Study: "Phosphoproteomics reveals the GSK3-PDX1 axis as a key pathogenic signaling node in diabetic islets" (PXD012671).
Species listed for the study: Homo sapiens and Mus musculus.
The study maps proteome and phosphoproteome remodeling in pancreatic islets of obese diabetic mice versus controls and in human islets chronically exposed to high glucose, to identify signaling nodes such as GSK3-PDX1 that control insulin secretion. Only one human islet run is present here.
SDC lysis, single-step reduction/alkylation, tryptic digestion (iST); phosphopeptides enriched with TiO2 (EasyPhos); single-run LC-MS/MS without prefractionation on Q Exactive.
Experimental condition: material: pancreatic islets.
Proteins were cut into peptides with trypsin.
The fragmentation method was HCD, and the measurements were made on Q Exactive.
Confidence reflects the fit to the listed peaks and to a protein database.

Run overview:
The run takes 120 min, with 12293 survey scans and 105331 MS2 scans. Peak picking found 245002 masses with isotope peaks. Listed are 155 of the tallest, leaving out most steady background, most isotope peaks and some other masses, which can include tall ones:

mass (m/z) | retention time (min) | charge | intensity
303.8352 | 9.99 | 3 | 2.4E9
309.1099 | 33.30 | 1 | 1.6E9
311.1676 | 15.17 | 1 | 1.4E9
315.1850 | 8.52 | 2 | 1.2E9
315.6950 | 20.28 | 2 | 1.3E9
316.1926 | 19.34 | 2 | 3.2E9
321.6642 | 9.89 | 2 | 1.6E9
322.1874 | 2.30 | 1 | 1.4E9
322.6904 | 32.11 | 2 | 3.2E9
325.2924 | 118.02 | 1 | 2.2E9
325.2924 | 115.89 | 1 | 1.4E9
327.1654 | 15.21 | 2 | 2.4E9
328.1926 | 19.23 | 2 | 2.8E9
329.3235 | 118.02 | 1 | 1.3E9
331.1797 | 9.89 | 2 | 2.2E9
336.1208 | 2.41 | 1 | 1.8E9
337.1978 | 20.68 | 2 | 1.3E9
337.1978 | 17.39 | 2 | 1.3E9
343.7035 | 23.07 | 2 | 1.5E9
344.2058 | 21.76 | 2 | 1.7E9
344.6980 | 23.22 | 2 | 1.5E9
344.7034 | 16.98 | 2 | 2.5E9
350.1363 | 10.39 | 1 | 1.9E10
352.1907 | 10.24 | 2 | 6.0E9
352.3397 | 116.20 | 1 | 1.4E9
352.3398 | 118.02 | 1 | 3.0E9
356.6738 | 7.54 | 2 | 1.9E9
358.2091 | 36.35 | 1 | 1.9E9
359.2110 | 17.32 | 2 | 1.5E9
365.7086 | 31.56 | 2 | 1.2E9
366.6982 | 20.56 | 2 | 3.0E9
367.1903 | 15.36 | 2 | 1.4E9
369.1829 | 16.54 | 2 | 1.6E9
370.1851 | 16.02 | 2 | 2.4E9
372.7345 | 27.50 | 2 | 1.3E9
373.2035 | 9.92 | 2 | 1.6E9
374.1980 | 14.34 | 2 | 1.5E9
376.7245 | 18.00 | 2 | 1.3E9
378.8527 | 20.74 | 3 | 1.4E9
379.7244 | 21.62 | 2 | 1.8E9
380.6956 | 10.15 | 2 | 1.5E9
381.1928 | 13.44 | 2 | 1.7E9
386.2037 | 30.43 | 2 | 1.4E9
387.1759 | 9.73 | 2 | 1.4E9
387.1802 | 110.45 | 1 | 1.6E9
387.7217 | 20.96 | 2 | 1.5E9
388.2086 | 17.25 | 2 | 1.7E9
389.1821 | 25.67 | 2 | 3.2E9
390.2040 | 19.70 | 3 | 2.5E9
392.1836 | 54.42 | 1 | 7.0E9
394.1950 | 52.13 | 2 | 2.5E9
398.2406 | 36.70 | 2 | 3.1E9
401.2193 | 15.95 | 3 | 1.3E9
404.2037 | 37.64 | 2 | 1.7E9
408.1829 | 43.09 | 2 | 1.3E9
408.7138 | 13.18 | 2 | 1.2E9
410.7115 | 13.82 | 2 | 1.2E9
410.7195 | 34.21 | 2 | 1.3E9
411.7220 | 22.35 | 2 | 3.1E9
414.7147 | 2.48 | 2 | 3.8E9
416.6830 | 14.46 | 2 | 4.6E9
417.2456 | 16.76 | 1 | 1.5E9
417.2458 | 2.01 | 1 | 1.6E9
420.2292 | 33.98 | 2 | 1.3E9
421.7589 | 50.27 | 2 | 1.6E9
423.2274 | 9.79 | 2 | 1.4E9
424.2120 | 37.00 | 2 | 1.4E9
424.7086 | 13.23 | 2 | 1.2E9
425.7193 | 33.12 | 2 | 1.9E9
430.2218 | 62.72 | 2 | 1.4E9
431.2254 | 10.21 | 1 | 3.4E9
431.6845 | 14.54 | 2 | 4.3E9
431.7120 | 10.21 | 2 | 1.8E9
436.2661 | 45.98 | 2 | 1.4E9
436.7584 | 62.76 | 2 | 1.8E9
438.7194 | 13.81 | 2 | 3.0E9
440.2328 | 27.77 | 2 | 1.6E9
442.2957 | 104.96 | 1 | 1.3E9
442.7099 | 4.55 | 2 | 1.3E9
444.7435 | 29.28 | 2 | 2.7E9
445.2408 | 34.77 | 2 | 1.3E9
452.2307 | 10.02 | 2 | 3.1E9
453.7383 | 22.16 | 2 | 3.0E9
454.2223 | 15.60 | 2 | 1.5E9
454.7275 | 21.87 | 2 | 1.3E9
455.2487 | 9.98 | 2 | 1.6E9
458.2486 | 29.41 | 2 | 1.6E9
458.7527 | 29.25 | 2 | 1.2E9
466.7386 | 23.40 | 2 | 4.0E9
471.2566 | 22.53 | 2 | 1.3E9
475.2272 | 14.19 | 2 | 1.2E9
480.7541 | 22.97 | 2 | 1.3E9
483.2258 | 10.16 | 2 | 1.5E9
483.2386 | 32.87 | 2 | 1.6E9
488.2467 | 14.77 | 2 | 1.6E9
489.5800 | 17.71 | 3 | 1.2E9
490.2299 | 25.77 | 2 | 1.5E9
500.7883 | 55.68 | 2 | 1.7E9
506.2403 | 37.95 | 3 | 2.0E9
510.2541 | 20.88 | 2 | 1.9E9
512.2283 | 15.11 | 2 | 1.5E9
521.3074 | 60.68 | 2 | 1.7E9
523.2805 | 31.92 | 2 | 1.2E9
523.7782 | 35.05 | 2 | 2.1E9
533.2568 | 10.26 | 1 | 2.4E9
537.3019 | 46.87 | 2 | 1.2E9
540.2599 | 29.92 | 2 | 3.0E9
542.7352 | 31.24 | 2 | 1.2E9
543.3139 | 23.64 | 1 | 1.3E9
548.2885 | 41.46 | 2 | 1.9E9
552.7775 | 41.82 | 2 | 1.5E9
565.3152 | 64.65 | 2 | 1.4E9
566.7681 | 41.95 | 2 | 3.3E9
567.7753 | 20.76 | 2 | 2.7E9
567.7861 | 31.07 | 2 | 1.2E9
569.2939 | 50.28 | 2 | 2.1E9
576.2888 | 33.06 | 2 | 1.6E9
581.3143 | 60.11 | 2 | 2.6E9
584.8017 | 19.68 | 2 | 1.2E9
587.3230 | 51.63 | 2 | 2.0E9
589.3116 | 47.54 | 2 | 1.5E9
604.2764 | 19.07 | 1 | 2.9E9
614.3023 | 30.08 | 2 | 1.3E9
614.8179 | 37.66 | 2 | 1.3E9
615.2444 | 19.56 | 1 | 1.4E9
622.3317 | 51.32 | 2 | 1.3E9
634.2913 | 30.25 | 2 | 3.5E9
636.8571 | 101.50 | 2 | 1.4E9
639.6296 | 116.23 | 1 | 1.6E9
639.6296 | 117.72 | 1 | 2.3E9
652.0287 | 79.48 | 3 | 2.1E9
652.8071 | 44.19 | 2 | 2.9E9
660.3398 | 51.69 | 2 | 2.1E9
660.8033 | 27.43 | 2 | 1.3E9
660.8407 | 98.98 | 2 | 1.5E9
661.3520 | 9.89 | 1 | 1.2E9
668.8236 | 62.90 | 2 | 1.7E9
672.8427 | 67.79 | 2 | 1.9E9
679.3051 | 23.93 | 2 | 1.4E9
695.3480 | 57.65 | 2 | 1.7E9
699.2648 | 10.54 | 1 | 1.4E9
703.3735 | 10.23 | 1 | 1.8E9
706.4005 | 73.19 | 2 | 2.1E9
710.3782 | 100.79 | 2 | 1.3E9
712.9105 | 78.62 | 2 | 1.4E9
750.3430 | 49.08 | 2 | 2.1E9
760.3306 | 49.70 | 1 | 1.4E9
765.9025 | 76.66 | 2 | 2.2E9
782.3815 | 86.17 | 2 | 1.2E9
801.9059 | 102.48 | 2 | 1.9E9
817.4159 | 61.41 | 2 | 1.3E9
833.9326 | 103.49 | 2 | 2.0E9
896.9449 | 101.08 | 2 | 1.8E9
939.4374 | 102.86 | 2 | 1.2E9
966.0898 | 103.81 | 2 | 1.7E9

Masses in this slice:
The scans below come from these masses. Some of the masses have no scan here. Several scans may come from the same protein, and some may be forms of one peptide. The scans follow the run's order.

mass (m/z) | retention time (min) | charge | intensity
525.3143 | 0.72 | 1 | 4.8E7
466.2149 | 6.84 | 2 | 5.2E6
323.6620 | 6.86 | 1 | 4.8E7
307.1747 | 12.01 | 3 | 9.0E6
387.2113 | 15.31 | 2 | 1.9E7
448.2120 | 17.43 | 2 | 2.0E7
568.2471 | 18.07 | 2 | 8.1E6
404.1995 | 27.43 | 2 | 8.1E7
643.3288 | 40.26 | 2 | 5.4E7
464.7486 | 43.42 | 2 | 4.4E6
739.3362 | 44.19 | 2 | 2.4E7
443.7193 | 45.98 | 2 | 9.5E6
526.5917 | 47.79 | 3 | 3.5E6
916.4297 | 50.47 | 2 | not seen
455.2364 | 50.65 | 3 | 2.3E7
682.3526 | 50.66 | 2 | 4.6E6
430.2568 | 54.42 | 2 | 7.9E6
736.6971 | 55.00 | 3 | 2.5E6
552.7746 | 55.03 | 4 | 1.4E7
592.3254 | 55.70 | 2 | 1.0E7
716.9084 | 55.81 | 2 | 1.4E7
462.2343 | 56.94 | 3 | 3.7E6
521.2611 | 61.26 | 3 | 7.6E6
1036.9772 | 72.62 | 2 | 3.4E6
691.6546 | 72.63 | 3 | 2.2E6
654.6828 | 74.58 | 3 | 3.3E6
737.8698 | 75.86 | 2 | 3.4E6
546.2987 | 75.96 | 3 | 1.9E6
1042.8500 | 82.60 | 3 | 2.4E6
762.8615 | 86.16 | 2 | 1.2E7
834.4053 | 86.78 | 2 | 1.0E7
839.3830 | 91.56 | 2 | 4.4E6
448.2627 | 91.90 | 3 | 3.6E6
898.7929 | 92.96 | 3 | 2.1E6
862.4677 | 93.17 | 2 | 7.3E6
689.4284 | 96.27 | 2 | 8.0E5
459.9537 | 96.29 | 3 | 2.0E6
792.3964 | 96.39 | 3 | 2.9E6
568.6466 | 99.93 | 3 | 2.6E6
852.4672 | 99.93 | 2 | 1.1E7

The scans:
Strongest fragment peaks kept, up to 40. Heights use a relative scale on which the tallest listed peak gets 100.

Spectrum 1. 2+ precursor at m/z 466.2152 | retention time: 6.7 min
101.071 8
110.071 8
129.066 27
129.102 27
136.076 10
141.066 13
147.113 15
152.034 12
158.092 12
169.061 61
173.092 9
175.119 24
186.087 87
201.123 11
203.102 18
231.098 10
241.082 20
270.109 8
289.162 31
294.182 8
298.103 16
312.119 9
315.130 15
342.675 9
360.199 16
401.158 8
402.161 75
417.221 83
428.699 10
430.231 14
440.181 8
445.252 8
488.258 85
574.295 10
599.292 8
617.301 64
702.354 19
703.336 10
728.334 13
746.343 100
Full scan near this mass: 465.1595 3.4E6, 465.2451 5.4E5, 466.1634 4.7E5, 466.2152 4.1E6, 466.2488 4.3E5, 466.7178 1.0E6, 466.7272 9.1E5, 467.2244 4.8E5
Ranked matches:
#1 GQEEAGAGGR (very high)
Identified fragments: 175.12 -> y1+, 289.16 -> y3+, 360.20 -> y4+, 417.22 -> y5+, 488.26 -> y6+, 617.30 -> y7+, 746.34 -> y8+, 186.09 -> b2+, 315.13 -> b3+, 599.29 -> y7-H2O+, 728.33 -> y8-H2O+, 428.70 -> y9-H2O++, 169.06 -> b2-NH3+, 298.10 -> b3-NH3+, 158.09 -> a2+, 129.07 -> internal AG, 101.07 -> immonium Q

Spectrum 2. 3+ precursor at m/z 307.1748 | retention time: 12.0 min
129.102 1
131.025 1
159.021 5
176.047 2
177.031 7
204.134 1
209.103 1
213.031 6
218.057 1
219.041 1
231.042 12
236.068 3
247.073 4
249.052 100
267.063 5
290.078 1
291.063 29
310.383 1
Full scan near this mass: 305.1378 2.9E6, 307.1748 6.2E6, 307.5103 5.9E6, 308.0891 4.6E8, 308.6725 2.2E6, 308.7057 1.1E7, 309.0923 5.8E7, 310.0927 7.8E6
Ranked matches:
#1 AHAHSLVGK (high)
Identified fragments: 204.13 -> y2+, 209.10 -> b2+, 129.10 -> y1-H2O+

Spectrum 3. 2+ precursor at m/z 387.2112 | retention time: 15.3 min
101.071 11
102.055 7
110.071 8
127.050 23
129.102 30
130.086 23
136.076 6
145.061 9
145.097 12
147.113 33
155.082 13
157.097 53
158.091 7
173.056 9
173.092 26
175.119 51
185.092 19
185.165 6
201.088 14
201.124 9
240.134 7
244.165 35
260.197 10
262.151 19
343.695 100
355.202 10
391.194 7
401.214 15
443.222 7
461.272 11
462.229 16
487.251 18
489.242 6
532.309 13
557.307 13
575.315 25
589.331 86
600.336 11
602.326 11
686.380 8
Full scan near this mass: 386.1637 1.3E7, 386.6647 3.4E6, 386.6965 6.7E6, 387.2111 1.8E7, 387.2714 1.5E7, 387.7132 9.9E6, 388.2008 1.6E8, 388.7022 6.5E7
Ranked matches:
#1 SPGASNLK (very high)
Identified fragments: 147.11 -> y1+, 260.20 -> y2+, 461.27 -> y4+, 532.31 -> y5+, 589.33 -> y6+, 686.38 -> y7+, 343.70 -> y7++, 185.09 -> b2+, 129.10 -> y1-H2O+, 130.09 -> y1-NH3+, 157.10 -> a2+, 155.08 -> internal PG

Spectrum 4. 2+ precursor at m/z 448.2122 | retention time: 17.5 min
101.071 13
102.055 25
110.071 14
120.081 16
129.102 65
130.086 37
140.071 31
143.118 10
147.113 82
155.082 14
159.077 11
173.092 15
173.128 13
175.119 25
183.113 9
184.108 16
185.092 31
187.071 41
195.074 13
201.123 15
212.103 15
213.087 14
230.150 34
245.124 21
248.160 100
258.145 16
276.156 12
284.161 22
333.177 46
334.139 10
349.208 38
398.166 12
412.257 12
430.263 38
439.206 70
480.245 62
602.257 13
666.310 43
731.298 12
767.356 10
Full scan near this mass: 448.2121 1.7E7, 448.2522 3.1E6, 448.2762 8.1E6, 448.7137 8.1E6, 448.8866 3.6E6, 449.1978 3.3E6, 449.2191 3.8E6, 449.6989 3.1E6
Ranked matches:
#1 QTGEFGEK (very high)
Identified fragments: 147.11 -> y1+, 276.16 -> y2+, 333.18 -> y3+, 480.25 -> y4+, 666.31 -> y6+, 767.36 -> y7+, 129.10 -> y1-H2O+, 130.09 -> y1-NH3+, 258.15 -> y2-H2O+, 212.10 -> b2-H2O+, 213.09 -> b2-NH3+, 398.17 -> b4-H2O+, 602.26 -> b6-H2O+, 731.30 -> b7-H2O+, 101.07 -> a1+, 439.21 -> p-H2O++, 159.08 -> internal TG, 187.07 -> internal GE, 334.14 -> internal GEF, 102.06 -> immonium E, 120.08 -> immonium F

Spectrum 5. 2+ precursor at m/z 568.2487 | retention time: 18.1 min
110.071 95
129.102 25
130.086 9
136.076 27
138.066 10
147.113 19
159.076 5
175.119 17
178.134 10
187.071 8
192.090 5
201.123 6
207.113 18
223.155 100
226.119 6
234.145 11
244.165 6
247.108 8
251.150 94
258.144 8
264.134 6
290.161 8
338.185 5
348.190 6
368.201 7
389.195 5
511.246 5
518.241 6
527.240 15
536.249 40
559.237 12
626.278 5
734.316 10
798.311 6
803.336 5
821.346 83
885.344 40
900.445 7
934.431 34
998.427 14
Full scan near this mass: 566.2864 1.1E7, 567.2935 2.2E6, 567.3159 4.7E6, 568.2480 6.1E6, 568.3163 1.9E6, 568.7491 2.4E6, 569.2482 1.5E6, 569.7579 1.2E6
Ranked matches:
#1 HLSSEEM(ox)MR (low)
#2 HLSSEEMM(ox)R (low)
The fragments leave the site open.
Identified fragments (top candidate): 175.12 -> y1+, 798.31 -> y6+, 885.34 -> y7+, 998.43 -> y8+, 251.15 -> b2+, 338.19 -> b3+, 389.20 -> y3-CH4SO+, 518.24 -> y4-CH4SO+, 734.32 -> y6-CH4SO+, 821.35 -> y7-CH4SO+, 934.43 -> y8-CH4SO+, 536.25 -> b5-H2O+, 223.16 -> a2+, 559.24 -> p-H2O++, 201.12 -> internal LS, 110.07 -> immonium H

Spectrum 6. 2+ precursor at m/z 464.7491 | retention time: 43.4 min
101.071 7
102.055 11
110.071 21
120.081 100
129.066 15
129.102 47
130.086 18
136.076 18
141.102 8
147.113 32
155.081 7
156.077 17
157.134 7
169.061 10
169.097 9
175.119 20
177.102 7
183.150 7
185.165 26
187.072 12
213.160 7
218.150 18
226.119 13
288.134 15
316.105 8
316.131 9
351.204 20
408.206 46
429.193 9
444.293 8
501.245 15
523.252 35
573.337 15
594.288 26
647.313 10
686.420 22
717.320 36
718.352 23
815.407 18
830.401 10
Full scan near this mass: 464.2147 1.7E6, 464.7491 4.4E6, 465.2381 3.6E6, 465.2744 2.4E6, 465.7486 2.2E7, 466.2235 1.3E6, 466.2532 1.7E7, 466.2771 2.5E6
Ranked matches:
#1 LPANWEAK (very high)
Identified fragments: 147.11 -> y1+, 218.15 -> y2+, 647.31 -> y5+, 718.35 -> y6+, 815.41 -> y7+, 408.21 -> y7++, 129.10 -> y1-H2O+, 130.09 -> y1-NH3+, 183.15 -> a2+, 102.06 -> immonium E

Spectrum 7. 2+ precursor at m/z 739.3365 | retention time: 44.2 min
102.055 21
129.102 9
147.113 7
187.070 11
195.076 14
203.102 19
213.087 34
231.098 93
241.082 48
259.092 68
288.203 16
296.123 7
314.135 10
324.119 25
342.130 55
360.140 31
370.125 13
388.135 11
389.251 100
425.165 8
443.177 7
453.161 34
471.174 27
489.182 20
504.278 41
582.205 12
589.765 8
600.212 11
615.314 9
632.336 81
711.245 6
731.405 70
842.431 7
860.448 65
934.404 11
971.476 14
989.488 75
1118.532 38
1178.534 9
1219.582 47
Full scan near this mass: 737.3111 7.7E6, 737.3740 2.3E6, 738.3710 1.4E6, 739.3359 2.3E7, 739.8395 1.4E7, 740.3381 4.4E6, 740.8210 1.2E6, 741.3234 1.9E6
Ranked matches:
#1 EETEEEVQDTRL (very high)
Identified fragments: 288.20 -> y2+, 389.25 -> y3+, 504.28 -> y4+, 632.34 -> y5+, 731.41 -> y6+, 860.45 -> y7+, 989.49 -> y8+, 1118.53 -> y9+, 1219.58 -> y10+, 259.09 -> b2+, 360.14 -> b3+, 489.18 -> b4+, 615.31 -> y5-NH3+, 842.43 -> y7-H2O+, 971.48 -> y8-H2O+, 241.08 -> b2-H2O+, 342.13 -> b3-H2O+, 471.17 -> b4-H2O+, 600.21 -> b5-H2O+, 102.06 -> a1+, 231.10 -> a2+, 370.13 -> internal EEE-H2O, 388.14 -> internal EEE

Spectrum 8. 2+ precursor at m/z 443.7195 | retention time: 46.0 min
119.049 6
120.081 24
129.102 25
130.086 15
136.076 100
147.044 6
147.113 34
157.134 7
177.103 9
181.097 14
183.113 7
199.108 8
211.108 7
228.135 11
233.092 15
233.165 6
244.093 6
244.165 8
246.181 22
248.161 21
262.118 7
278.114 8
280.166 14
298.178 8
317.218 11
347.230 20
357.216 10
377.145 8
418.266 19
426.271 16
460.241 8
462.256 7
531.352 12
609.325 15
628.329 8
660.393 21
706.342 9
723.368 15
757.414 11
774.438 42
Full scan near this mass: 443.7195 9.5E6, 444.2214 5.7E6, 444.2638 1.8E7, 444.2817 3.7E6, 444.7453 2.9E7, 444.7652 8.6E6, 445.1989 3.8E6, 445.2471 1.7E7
Ranked matches:
#1 YNFDVTK (very high)
Identified fragments: 147.11 -> y1+, 248.16 -> y2+, 347.23 -> y3+, 462.26 -> y4+, 609.33 -> y5+, 723.37 -> y6+, 278.11 -> b2+, 129.10 -> y1-H2O+, 130.09 -> y1-NH3+, 706.34 -> y6-NH3+, 262.12 -> internal NF, 377.15 -> internal NFD, 120.08 -> immonium F, 136.08 -> immonium Y
Another precursor seems to contribute: INELTGIK (2+), giving 228.14 -> b2+, 317.22 -> y3+, 418.27 -> y4+, 531.35 -> y5+, 628.33 -> b6+, 660.39 -> y6+, 774.44 -> y7+

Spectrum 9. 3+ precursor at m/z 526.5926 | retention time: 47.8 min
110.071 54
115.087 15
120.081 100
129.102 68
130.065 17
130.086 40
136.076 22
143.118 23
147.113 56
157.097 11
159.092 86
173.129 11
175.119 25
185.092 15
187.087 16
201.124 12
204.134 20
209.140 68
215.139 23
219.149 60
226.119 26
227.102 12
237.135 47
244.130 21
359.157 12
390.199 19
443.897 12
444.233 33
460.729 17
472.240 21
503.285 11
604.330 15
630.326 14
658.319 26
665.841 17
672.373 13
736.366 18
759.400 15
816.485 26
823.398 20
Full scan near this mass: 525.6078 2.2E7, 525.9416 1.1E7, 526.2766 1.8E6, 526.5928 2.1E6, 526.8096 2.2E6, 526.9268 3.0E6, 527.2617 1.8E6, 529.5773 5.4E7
Ranked matches:
#1 KDDIWPSGGQM(ox)TVK (very high)
Identified fragments: 147.11 -> y1+, 736.37 -> y7+, 823.40 -> y8+, 460.73 -> y9++, 244.13 -> b2+, 359.16 -> b3+, 472.24 -> b4+, 658.32 -> b5+, 129.10 -> y1-H2O+, 130.09 -> y1-NH3+, 759.40 -> y8-CH4SO+, 226.12 -> b2-H2O+, 227.10 -> b2-NH3+, 630.33 -> a5+, 159.09 -> immonium W

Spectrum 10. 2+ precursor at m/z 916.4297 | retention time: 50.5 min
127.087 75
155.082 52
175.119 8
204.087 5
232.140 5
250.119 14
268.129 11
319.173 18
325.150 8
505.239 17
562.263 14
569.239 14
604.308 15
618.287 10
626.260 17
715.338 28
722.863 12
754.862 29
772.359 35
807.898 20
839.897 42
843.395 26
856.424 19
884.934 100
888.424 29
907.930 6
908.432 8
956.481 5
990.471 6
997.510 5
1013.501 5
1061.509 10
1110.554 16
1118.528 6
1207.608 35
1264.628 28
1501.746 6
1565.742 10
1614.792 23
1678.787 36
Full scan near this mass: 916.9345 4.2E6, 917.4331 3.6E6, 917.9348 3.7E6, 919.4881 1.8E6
Ranked matches: no confident match

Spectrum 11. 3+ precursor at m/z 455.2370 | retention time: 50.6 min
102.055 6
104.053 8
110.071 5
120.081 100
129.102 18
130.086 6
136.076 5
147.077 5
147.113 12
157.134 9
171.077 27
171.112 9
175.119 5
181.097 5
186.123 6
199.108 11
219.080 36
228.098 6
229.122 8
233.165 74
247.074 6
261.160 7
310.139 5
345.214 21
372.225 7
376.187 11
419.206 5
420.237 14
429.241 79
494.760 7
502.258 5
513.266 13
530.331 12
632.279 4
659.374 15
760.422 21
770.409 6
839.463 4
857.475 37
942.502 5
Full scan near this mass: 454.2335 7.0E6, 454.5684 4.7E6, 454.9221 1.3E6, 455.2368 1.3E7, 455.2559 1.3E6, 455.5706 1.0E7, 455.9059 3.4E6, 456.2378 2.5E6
Ranked matches:
#1 FIDMPTEGKPTK (very high)
Identified fragments: 147.11 -> y1+, 345.21 -> y3+, 530.33 -> y5+, 659.37 -> y6+, 760.42 -> y7+, 857.48 -> y8+, 429.24 -> y8++, 494.76 -> y9++, 261.16 -> b2+, 376.19 -> b3+, 129.10 -> y1-H2O+, 130.09 -> y1-NH3+, 839.46 -> y8-H2O+, 420.24 -> y8-H2O++, 233.17 -> a2+, 171.11 -> internal PT-CO, 181.10 -> internal PT-H2O, 186.12 -> internal GK, 199.11 -> internal PT, 219.08 -> internal DM-CO, 247.07 -> internal DM, 513.27 -> internal PTEGK, 102.06 -> immonium E, 104.05 -> immonium M, 120.08 -> immonium F

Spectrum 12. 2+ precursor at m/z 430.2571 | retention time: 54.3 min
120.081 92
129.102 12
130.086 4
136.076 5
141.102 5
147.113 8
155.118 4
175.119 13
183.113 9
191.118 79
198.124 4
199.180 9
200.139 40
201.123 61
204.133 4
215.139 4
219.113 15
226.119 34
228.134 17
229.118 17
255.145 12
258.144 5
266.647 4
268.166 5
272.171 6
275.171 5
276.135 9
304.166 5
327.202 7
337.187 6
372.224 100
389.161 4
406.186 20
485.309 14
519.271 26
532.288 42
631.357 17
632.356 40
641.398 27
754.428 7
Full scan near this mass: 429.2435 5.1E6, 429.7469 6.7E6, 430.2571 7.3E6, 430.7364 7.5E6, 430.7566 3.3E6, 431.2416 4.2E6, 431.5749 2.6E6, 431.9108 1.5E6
Ranked matches:
#1 AFGVIPQK (very high)
Identified fragments: 147.11 -> y1+, 275.17 -> y2+, 372.22 -> y3+, 485.31 -> y4+, 641.40 -> y6+, 219.11 -> b2+, 276.14 -> b3+, 129.10 -> y1-H2O+, 130.09 -> y1-NH3+, 258.14 -> y2-NH3+, 191.12 -> a2+, 198.12 -> internal PQ-CO, 226.12 -> internal PQ, 304.17 -> internal FGV, 120.08 -> immonium F

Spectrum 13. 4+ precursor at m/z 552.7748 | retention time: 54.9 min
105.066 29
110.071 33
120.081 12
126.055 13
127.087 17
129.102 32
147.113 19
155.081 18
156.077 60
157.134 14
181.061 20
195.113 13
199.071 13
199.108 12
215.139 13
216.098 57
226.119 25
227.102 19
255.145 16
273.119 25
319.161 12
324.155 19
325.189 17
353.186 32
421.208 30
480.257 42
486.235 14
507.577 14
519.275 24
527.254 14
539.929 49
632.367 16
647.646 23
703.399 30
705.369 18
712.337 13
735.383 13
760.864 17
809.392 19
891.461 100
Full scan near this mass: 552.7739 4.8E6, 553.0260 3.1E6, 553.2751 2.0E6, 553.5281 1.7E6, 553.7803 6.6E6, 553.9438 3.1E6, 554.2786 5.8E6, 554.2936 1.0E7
Ranked matches:
#1 LGPPPEPPGGLC(cam)HGHPQPQVH (high)
Identified fragments: 156.08 -> y1+, 255.15 -> y2+, 480.26 -> y4+, 705.37 -> y6+, 353.19 -> y6++, 712.34 -> y13++, 760.86 -> y14++, 507.58 -> y14+++, 809.39 -> y15++, 539.93 -> y15+++, 647.65 -> y18+++, 324.16 -> internal PPE, 325.19 -> internal PQV, 421.21 -> internal PPPE, 110.07 -> immonium H

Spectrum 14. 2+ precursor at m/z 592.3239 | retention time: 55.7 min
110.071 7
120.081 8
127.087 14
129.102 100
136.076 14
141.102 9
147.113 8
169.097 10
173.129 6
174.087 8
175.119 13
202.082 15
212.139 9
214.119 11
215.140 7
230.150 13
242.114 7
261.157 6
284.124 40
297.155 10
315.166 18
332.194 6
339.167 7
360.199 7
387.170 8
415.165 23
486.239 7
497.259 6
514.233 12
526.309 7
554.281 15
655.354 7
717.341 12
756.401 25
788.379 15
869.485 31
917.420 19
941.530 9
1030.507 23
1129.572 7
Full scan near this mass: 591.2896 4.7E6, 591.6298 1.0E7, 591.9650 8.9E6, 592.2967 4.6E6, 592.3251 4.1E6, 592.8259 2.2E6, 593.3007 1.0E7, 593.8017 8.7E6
Ranked matches:
#1 NSILTETLHR (very high)
Identified fragments: 175.12 -> y1+, 526.31 -> y4+, 655.35 -> y5+, 756.40 -> y6+, 869.49 -> y7+, 202.08 -> b2+, 315.17 -> b3+, 297.16 -> b3-H2O+, 174.09 -> a2+, 110.07 -> immonium H
Another precursor seems to contribute: TKPADMVIEAYGHGQR (3+), giving 230.15 -> b2+, 360.20 -> y3+, 497.26 -> y4+, 554.28 -> y5+, 717.34 -> y6+, 788.38 -> y7+, 917.42 -> y8+, 1030.51 -> y9+, 1129.57 -> y10+

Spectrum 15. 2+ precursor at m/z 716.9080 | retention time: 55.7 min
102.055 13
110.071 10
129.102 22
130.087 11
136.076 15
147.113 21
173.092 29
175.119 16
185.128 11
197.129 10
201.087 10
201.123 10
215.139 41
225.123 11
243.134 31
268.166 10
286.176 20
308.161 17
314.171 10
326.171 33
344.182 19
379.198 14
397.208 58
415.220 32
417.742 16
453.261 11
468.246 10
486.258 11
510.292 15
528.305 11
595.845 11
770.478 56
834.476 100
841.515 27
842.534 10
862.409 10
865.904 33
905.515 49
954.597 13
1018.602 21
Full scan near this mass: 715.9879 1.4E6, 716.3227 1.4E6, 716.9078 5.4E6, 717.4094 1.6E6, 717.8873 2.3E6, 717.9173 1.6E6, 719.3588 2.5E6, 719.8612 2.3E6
Ranked matches:
#1 TELALAKNYPGKK (moderate)
#2 TLEALAKNYPGKK (very low)
These differ by one swap of neighbours.
Identified fragments (top candidate): 147.11 -> y1+, 834.48 -> y7+, 417.74 -> y7++, 905.52 -> y8+, 453.26 -> y8++, 1018.60 -> y9+, 344.18 -> b3+, 415.22 -> b4+, 528.31 -> b5+, 129.10 -> y1-H2O+, 130.09 -> y1-NH3+, 326.17 -> b3-H2O+, 397.21 -> b4-H2O+, 510.29 -> b5-H2O+, 185.13 -> internal LA, 215.14 -> internal EL-CO, 225.12 -> internal EL-H2O, 243.13 -> internal EL, 314.17 -> internal ELA, 102.06 -> immonium E, 136.08 -> immonium Y

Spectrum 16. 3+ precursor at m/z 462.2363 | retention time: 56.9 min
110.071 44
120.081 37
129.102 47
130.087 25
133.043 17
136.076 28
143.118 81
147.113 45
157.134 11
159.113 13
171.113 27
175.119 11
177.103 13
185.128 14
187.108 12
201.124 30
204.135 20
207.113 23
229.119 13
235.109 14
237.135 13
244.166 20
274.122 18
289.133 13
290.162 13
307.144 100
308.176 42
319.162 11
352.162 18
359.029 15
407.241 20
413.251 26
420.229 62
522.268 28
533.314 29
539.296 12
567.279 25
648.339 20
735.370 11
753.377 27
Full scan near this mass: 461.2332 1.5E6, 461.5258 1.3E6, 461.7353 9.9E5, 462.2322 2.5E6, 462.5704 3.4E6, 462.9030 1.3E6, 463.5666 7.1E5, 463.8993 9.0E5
Ranked matches:
#1 GIHVDQSDLLC(cam)K (very high)
Identified fragments: 147.11 -> y1+, 307.14 -> y2+, 420.23 -> y3+, 533.31 -> y4+, 648.34 -> y5+, 735.37 -> y6+, 171.11 -> b2+, 308.18 -> b3+, 407.24 -> b4+, 522.27 -> b5+, 129.10 -> y1-H2O+, 130.09 -> y1-NH3+, 289.13 -> y2-H2O+, 290.16 -> b3-H2O+, 143.12 -> a2+, 201.12 -> internal DL-CO, 229.12 -> internal DL, 237.14 -> internal HV, 274.12 -> internal LC(cam), 352.16 -> internal HVD, 110.07 -> immonium H, 133.04 -> immonium C(cam)

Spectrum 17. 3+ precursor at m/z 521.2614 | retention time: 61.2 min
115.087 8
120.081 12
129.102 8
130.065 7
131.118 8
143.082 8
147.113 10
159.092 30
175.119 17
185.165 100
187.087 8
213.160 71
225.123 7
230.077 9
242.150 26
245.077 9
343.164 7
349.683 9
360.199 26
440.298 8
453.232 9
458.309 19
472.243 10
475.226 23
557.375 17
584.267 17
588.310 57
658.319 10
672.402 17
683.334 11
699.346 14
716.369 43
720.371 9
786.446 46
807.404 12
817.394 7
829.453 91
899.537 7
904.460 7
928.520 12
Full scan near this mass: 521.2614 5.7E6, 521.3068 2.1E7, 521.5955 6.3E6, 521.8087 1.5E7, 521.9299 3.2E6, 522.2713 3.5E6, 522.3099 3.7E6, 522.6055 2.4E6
Against scan 9, this peptide measures about 15.99 Da lighter. Recurring here: that scan's b4+, b5+ and y1+. Shifted by that mass: scan 9's y7+ to 720.37, y8+ to 807.40.
Ranked matches:
#1 KDDIWPSGGQMTVK (high)
Identified fragments: 147.11 -> y1+, 720.37 -> y7+, 807.40 -> y8+, 904.46 -> y9+, 472.24 -> b4+, 658.32 -> b5+, 129.10 -> y1-H2O+, 159.09 -> immonium W
Another precursor seems to contribute: IVLQIDNAR (2+), giving 175.12 -> y1+, 213.16 -> b2+, 360.20 -> y3+, 475.23 -> y4+, 588.31 -> y5+, 716.37 -> y6+, 829.45 -> y7+, 928.52 -> y8+

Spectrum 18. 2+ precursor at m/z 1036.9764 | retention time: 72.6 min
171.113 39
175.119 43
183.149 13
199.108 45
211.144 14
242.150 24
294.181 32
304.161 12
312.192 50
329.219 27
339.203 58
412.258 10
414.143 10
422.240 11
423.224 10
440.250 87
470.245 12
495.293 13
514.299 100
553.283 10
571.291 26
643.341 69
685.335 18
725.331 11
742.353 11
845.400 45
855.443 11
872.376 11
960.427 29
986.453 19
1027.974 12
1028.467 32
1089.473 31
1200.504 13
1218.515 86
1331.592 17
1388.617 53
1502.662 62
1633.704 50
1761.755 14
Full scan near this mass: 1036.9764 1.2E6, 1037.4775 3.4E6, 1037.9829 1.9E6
Ranked matches:
#1 TPLQMNGIEEDSDEPLER (very high)
Identified fragments: 175.12 -> y1+, 304.16 -> y2+, 514.30 -> y4+, 643.34 -> y5+, 845.40 -> y7+, 960.43 -> y8+, 1089.47 -> y9+, 1218.52 -> y10+, 1331.59 -> y11+, 1388.62 -> y12+, 1502.66 -> y13+, 1633.70 -> y14+, 1761.76 -> y15+, 986.45 -> y17++, 199.11 -> b2+, 312.19 -> b3+, 440.25 -> b4+, 571.29 -> b5+, 685.34 -> b6+, 742.35 -> b7+, 855.44 -> b8+, 1200.50 -> y10-H2O+, 872.38 -> y15-H2O++, 294.18 -> b3-H2O+, 422.24 -> b4-H2O+, 423.22 -> b4-NH3+, 553.28 -> b5-H2O+, 725.33 -> b7-NH3+, 171.11 -> a2+, 412.26 -> a4+, 1027.97 -> p-H2O++, 1028.47 -> p-NH3++, 183.15 -> internal PL-CO, 211.14 -> internal PL, 242.15 -> internal LQ, 339.20 -> internal PLQ, 470.25 -> internal PLQM

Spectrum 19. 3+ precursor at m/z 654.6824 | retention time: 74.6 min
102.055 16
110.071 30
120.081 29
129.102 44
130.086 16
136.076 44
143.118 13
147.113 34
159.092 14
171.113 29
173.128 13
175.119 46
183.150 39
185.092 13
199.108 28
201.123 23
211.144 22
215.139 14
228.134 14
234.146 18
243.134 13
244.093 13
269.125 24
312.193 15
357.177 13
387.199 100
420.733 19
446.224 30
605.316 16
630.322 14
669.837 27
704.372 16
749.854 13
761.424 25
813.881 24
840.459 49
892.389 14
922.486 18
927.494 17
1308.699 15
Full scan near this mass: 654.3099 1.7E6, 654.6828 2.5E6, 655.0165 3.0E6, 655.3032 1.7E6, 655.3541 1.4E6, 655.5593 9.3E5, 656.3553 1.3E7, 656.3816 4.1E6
Ranked matches:
#1 TPLENVPGNLSPIKDPDR (very high)
Identified fragments: 175.12 -> y1+, 387.20 -> y3+, 630.32 -> y5+, 840.46 -> y7+, 420.73 -> y7++, 927.49 -> y8+, 1308.70 -> y12+, 199.11 -> b2+, 312.19 -> b3+, 922.49 -> y17-NH3++, 171.11 -> a2+, 269.13 -> internal PGN, 357.18 -> internal LEN, 102.06 -> immonium E

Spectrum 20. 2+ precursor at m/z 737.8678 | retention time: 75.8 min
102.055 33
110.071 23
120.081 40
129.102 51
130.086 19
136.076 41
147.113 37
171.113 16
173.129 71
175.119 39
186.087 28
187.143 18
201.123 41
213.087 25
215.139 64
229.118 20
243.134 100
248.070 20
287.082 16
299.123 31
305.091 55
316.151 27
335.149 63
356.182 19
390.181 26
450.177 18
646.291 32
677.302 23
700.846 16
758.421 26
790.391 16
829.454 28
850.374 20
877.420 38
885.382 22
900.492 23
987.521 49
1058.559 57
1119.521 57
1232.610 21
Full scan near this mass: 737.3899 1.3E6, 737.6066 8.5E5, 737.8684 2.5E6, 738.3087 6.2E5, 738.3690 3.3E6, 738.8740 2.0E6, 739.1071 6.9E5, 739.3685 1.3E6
Ranked matches:
#1 LEIGGQSLNLDC(cam)R (very high)
Identified fragments: 175.12 -> y1+, 335.15 -> y2+, 450.18 -> y3+, 677.30 -> y5+, 790.39 -> y6+, 877.42 -> y7+, 1119.52 -> y10+, 1232.61 -> y11+, 243.13 -> b2+, 215.14 -> a2+, 102.06 -> immonium E

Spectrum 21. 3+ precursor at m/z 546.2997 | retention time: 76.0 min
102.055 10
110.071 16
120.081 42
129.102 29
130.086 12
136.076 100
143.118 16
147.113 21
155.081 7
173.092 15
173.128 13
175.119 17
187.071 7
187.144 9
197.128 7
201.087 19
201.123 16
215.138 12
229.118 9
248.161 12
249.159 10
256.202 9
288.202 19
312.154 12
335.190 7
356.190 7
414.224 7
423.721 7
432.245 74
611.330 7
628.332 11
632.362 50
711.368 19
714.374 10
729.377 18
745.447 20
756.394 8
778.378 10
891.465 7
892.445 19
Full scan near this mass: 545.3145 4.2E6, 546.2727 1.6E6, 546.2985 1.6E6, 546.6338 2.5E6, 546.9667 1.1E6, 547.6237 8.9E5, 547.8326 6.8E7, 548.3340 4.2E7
Ranked matches:
#1 KLEDAATYLSLPSTK (very high)
Identified fragments: 147.11 -> y1+, 248.16 -> y2+, 335.19 -> y3+, 432.25 -> y4+, 632.36 -> y6+, 745.45 -> y7+, 628.33 -> b6+, 729.38 -> b7+, 892.45 -> b8+, 129.10 -> y1-H2O+, 130.09 -> y1-NH3+, 711.37 -> b7-H2O+, 356.19 -> b7-H2O++, 155.08 -> internal AT-H2O, 173.09 -> internal AT, 173.13 -> internal LS-CO, 187.07 -> internal DA, 201.12 -> internal LS, 102.06 -> immonium E, 136.08 -> immonium Y

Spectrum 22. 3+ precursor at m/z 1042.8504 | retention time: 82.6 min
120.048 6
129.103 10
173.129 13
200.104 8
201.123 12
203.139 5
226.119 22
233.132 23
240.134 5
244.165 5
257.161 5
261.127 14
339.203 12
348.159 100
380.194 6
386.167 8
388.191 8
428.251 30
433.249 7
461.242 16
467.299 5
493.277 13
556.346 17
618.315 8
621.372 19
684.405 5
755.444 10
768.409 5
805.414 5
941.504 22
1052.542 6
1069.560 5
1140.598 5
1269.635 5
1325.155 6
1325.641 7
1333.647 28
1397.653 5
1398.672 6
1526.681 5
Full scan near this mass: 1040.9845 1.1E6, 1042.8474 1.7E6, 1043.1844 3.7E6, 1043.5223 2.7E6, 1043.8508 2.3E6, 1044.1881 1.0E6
Ranked matches:
#1 TVM(ox)IPGPQLKPEEEYEEAQGEAQKPQLA (high)
Identified fragments: 203.14 -> y2+, 428.25 -> y4+, 556.35 -> y5+, 684.41 -> y6+, 755.44 -> y7+, 941.50 -> y9+, 1069.56 -> y10+, 1140.60 -> y11+, 1269.64 -> y12+, 1398.67 -> y13+, 1333.65 -> y24++, 201.12 -> b2+, 348.16 -> b3+, 461.24 -> b4+, 1052.54 -> y10-NH3+, 1325.16 -> y24-NH3++, 173.13 -> a2+, 433.25 -> a4+, 200.10 -> internal AQ, 226.12 -> internal PQ, 233.13 -> internal M(ox)I-CO, 257.16 -> internal QK, 261.13 -> internal M(ox)I, 339.20 -> internal PQL, 380.19 -> internal PGPQ, 386.17 -> internal EAQG, 467.30 -> internal PQLK, 493.28 -> internal PGPQL, 621.37 -> internal PGPQLK

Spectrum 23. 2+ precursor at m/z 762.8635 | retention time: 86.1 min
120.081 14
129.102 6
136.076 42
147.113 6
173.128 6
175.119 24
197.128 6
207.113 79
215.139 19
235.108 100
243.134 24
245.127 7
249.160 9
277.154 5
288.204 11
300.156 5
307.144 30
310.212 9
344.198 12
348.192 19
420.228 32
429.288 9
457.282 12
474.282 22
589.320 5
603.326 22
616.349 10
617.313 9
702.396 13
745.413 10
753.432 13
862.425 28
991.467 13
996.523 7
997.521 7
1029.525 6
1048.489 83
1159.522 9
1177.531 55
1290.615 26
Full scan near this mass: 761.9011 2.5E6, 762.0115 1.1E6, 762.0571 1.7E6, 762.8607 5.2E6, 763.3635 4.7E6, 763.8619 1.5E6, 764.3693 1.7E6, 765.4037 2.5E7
Ranked matches:
#1 AYLEGEC(cam)VEWLR (very high)
Identified fragments: 175.12 -> y1+, 288.20 -> y2+, 474.28 -> y3+, 603.33 -> y4+, 702.40 -> y5+, 862.43 -> y6+, 991.47 -> y7+, 1048.49 -> y8+, 1177.53 -> y9+, 1290.62 -> y10+, 235.11 -> b2+, 348.19 -> b3+, 1159.52 -> y9-H2O+, 207.11 -> a2+, 215.14 -> internal LE-CO, 243.13 -> internal LE, 249.16 -> internal YL-CO, 277.15 -> internal YL, 300.16 -> internal LEG, 136.08 -> immonium Y

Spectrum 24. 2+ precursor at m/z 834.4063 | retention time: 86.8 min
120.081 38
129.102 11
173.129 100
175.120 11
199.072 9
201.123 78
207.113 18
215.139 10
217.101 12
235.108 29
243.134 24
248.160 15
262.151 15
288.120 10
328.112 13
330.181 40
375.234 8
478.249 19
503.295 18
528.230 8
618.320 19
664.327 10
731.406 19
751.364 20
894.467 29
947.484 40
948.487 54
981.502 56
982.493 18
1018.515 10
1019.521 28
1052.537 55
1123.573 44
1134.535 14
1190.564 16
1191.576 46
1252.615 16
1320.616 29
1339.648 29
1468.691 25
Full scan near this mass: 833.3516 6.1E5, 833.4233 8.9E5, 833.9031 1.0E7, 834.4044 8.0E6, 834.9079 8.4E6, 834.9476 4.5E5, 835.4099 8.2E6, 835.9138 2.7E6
Ranked matches:
#1 FSLEGDAPVSWTETK with an M+1 precursor (very high)
Identified fragments: 248.16 -> y2+, 478.25 -> y4+, 664.33 -> y5+, 751.36 -> y6+, 947.48 -> y8+, 1018.52 -> y9+, 1190.56 -> y11+, 235.11 -> b2+, 129.10 -> y1-H2O+, 217.10 -> b2-H2O+, 330.18 -> b3-H2O+, 207.11 -> a2+, 120.08 -> immonium F, 948.49 -> y8+ isotope, 1019.52 -> y9+ isotope, 1191.58 -> y11+ isotope

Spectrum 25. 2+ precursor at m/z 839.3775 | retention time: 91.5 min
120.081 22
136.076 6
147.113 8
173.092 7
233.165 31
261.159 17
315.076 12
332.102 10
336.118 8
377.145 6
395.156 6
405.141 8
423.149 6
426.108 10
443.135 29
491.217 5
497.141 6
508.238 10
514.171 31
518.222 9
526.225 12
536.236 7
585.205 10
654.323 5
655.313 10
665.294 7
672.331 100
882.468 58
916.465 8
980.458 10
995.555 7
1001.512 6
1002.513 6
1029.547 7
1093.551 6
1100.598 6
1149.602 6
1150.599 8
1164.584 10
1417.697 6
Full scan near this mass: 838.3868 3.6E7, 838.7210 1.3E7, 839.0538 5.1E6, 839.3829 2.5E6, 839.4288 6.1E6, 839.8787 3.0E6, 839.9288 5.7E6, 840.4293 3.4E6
Ranked matches:
#1 C(pyrocam)GNQAAIM(ox)ELDDTLK (low)
Identified fragments: 147.11 -> y1+, 980.46 -> y8+, 1093.55 -> y9+, 1164.58 -> y10+, 315.08 -> b3+, 443.14 -> b4+, 514.17 -> b5+, 585.21 -> b6+, 916.47 -> y8-CH4SO+, 1029.55 -> y9-CH4SO+, 426.11 -> b4-NH3+, 497.14 -> b5-NH3+

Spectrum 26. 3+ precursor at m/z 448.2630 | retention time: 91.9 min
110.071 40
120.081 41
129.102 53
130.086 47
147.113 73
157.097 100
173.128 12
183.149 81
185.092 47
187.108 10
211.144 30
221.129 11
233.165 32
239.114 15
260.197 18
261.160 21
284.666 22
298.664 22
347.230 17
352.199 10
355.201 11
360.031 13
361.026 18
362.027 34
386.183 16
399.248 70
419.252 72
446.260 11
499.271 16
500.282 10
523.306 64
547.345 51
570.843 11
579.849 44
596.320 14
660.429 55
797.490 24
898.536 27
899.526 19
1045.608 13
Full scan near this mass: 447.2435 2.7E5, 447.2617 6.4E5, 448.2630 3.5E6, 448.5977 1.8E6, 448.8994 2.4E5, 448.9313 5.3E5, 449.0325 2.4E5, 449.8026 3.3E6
Ranked matches:
#1 SPIFTHLVTSLK (very high)
Identified fragments: 147.11 -> y1+, 260.20 -> y2+, 347.23 -> y3+, 547.35 -> y5+, 660.43 -> y6+, 797.49 -> y7+, 399.25 -> y7++, 898.54 -> y8+, 1045.61 -> y9+, 523.31 -> y9++, 579.85 -> y10++, 419.25 -> y11+++, 185.09 -> b2+, 129.10 -> y1-H2O+, 130.09 -> y1-NH3+, 570.84 -> y10-H2O++, 157.10 -> a2+, 183.15 -> internal PI-CO, 211.14 -> internal PI, 233.17 -> internal IF-CO, 239.11 -> internal TH, 261.16 -> internal IF, 352.20 -> internal THL, 386.18 -> internal FTH, 596.32 -> internal PIFTH, 110.07 -> immonium H, 120.08 -> immonium F

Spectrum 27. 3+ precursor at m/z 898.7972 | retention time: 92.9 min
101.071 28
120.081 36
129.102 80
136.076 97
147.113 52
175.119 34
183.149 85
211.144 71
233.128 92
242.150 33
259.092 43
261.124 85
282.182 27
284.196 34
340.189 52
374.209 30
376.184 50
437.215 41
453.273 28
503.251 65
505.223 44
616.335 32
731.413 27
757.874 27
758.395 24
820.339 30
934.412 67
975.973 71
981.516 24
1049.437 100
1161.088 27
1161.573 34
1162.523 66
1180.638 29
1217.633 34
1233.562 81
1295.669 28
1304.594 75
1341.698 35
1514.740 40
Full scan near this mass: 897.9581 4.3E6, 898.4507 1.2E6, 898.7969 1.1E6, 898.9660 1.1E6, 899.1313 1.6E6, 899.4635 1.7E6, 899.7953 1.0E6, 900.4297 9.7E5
Ranked matches:
#1 YPLEIKPPNQPLAAIDSENVENDK (very high)
Identified fragments: 147.11 -> y1+, 376.18 -> y3+, 505.22 -> y4+, 934.41 -> y8+, 1049.44 -> y9+, 1162.52 -> y10+, 1233.56 -> y11+, 1304.59 -> y12+, 1514.74 -> y14+, 757.87 -> y14++, 975.97 -> y18++, 1161.09 -> y21++, 1217.63 -> y22++, 261.12 -> b2+, 374.21 -> b3+, 503.25 -> b4+, 616.34 -> b5+, 1180.64 -> b10+, 731.41 -> b13++, 129.10 -> y1-H2O+, 233.13 -> a2+, 183.15 -> internal PL-CO, 211.14 -> internal PL, 282.18 -> internal PLA, 340.19 -> internal PLE, 437.22 -> internal PPNQ, 453.27 -> internal PLEI, 101.07 -> immonium Q, 136.08 -> immonium Y

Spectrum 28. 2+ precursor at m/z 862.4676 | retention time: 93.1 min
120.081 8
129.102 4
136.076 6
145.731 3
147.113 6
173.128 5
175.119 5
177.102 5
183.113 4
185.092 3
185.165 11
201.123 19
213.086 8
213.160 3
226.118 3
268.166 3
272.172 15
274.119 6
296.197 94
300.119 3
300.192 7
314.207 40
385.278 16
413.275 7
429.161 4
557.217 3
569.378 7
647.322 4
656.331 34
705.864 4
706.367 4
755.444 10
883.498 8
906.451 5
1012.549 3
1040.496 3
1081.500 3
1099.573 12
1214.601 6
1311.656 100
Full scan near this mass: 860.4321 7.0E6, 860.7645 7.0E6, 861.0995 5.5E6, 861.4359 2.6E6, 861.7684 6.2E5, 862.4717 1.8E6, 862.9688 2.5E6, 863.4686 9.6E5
Ranked matches:
#1 LSLVPDSEQGEAILPR (very high)
Identified fragments: 175.12 -> y1+, 272.17 -> y2+, 569.38 -> y5+, 755.44 -> y7+, 883.50 -> y8+, 1012.55 -> y9+, 1099.57 -> y10+, 1214.60 -> y11+, 1311.66 -> y12+, 656.33 -> y12++, 705.86 -> y13++, 201.12 -> b2+, 314.21 -> b3+, 413.28 -> b4+, 647.32 -> y12-H2O++, 183.11 -> b2-H2O+, 296.20 -> b3-H2O+, 173.13 -> a2+, 385.28 -> a4+, 185.09 -> internal PD-CO, 185.17 -> internal LV-CO, 213.09 -> internal PD, 213.16 -> internal LV, 300.12 -> internal PDS, 300.19 -> internal SLV, 429.16 -> internal PDSE, 557.22 -> internal PDSEQ, 706.37 -> y13++ isotope

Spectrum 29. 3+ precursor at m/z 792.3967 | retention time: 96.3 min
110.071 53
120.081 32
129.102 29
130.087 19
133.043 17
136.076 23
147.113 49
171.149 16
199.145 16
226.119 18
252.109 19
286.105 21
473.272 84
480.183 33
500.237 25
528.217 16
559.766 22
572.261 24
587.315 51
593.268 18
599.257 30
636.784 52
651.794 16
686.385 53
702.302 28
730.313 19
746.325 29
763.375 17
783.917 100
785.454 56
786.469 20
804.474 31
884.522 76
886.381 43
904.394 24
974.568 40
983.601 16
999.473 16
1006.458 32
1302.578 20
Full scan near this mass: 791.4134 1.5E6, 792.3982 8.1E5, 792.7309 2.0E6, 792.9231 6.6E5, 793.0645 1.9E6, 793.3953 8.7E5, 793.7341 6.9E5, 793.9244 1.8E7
Ranked matches:
#1 (cam)-TREGNDLYHEMIESGVINLK (very low)
Identified fragments: 147.11 -> y1+, 730.31 -> b6+, 1006.46 -> b8+, 572.26 -> b9++, 636.78 -> b10++, 702.30 -> b11++, 129.10 -> y1-H2O+, 130.09 -> y1-NH3+, 886.38 -> b15-H2O++, 110.07 -> immonium H, 136.08 -> immonium Y

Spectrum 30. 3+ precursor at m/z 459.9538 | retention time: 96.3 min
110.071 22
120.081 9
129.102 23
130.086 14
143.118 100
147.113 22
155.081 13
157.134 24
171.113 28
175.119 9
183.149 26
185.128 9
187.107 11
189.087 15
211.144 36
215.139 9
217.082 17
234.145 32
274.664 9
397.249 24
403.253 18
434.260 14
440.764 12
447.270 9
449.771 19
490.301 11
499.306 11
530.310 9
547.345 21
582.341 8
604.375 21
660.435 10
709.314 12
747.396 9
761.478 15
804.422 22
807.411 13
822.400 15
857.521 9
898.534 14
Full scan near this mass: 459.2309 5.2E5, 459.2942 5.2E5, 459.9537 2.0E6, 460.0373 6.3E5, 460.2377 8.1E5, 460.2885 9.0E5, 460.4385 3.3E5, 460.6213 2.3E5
Ranked matches:
#1 GLPLVHTLITVSK (very high)
Identified fragments: 147.11 -> y1+, 234.15 -> y2+, 434.26 -> y4+, 547.35 -> y5+, 660.44 -> y6+, 761.48 -> y7+, 898.53 -> y8+, 449.77 -> y8++, 499.31 -> y9++, 604.38 -> y11++, 403.25 -> y11+++, 171.11 -> b2+, 129.10 -> y1-H2O+, 130.09 -> y1-NH3+, 440.76 -> y8-H2O++, 490.30 -> y9-H2O++, 143.12 -> a2+, 183.15 -> internal LP-CO, 187.11 -> internal VS, 211.14 -> internal LP, 215.14 -> internal TL, 447.27 -> internal PLVH, 110.07 -> immonium H

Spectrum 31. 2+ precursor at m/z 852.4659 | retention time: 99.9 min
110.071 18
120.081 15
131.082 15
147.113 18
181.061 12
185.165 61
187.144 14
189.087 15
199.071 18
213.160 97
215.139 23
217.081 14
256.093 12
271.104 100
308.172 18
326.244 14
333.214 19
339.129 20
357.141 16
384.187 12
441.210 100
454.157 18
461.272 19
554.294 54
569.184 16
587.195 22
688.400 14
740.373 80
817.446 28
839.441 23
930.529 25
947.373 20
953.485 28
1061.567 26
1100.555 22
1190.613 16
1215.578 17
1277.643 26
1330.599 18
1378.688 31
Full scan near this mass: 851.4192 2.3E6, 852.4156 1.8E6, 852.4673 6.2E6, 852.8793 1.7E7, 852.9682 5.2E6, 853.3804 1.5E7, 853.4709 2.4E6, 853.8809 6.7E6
Ranked matches:
#1 LVITSEMIENIQSVK (very high)
Identified fragments: 147.11 -> y1+, 333.21 -> y3+, 461.27 -> y4+, 688.40 -> y6+, 817.45 -> y7+, 930.53 -> y8+, 1061.57 -> y9+, 1190.61 -> y10+, 1277.64 -> y11+, 1378.69 -> y12+, 213.16 -> b2+, 326.24 -> b3+, 185.17 -> a2+

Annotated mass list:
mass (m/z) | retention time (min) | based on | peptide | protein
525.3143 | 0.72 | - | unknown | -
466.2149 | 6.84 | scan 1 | GQEEAGAGGR | ACSS2
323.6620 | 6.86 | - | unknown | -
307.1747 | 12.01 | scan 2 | AHAHSLVGK | NFKB2
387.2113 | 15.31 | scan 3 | SPGASNLK | NFKB2
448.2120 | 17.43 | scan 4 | QTGEFGEK | CFTR
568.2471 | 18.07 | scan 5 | HLSSEEM(ox)MR (site uncertain) | TCEAL3 (or a close relative)
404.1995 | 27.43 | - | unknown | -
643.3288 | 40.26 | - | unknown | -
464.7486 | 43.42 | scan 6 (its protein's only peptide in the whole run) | LPANWEAK | SYF2 (rests on one peptide)
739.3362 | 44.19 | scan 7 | EETEEEVQDTRL | CFTR
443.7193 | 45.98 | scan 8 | YNFDVTK | ACSS2
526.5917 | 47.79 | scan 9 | KDDIWPSGGQM(ox)TVK | CFTR
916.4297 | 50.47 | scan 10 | unknown | -
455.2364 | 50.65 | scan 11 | FIDMPTEGKPTK | CFTR
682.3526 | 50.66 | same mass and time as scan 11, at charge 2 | FIDMPTEGKPTK | CFTR
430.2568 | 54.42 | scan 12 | AFGVIPQK | CFTR
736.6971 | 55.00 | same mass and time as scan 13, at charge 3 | LGPPPEPPGGLC(cam)HGHPQPQVH | NFKB2
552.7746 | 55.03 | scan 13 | LGPPPEPPGGLC(cam)HGHPQPQVH | NFKB2
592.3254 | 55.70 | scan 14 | NSILTETLHR | CFTR
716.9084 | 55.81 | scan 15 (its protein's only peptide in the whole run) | TELALAKNYPGKK (uncertain) | MEIOC, if the peptide is right (rests on one peptide)
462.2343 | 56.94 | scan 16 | GIHVDQSDLLC(cam)K | RABGEF1
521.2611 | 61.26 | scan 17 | KDDIWPSGGQMTVK | CFTR
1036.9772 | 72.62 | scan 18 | TPLQMNGIEEDSDEPLER | CFTR
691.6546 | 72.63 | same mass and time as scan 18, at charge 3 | TPLQMNGIEEDSDEPLER | CFTR
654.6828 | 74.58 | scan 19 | TPLENVPGNLSPIKDPDR | NBEA
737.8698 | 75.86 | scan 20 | LEIGGQSLNLDC(cam)R | BACE2
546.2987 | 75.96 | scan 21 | KLEDAATYLSLPSTK | DOCK1
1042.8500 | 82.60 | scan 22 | TVM(ox)IPGPQLKPEEEYEEAQGEAQKPQLA | MRPL45
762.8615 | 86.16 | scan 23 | AYLEGEC(cam)VEWLR | HLA-B (or a close relative)
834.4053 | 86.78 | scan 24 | FSLEGDAPVSWTETK with an M+1 precursor | CFTR
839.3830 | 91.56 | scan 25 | C(pyrocam)GNQAAIM(ox)ELDDTLK (only a guess) | PPP2CA (or a close relative), if the peptide is right
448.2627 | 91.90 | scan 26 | SPIFTHLVTSLK | CFTR
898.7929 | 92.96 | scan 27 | YPLEIKPPNQPLAAIDSENVENDK | RABGEF1
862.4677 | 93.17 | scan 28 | LSLVPDSEQGEAILPR | CFTR
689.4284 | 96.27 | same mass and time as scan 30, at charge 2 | GLPLVHTLITVSK | CFTR
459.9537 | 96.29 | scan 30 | GLPLVHTLITVSK | CFTR
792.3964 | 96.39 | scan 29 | (cam)-TREGNDLYHEMIESGVINLK (only a guess) | ATP5F1B, if the peptide is right
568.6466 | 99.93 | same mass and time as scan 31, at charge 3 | LVITSEMIENIQSVK | CFTR
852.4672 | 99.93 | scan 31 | LVITSEMIENIQSVK | CFTR

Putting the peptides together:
- Scans 1 and 8: 2 peptides of Acetyl-coenzyme A synthetase, cytoplasmic (ACSS2, Q9NR19). These scans cover residues 16-25 and 82-88 of its 701 residues.
- Scans 2, 3 and 13: 3 peptides of Nuclear factor NF-kappa-B p100 subunit (NFKB2, Q00653). These scans cover residues 104-112, 222-229 and 880-900 of its 900 residues.
- Scans 4, 7, 9, 11, 12, 14, 17, 18, 24, 26, 28, 30 and 31: 12 peptides of Cystic fibrosis transmembrane conductance regulator (CFTR, P13569). These scans cover residues 259-273, 659-683, 689-696, 717-734, 736-751, 934-946, 1049-1060, 1166-1177, 1200-1213, 1285-1292 and 1469-1480 of its 1480 residues.
- Scans 16 and 27: 2 peptides of Rab5 GDP/GTP exchange factor (RABGEF1, Q9UJ41). These scans cover residues 9-20 and 456-479 of its 491 residues.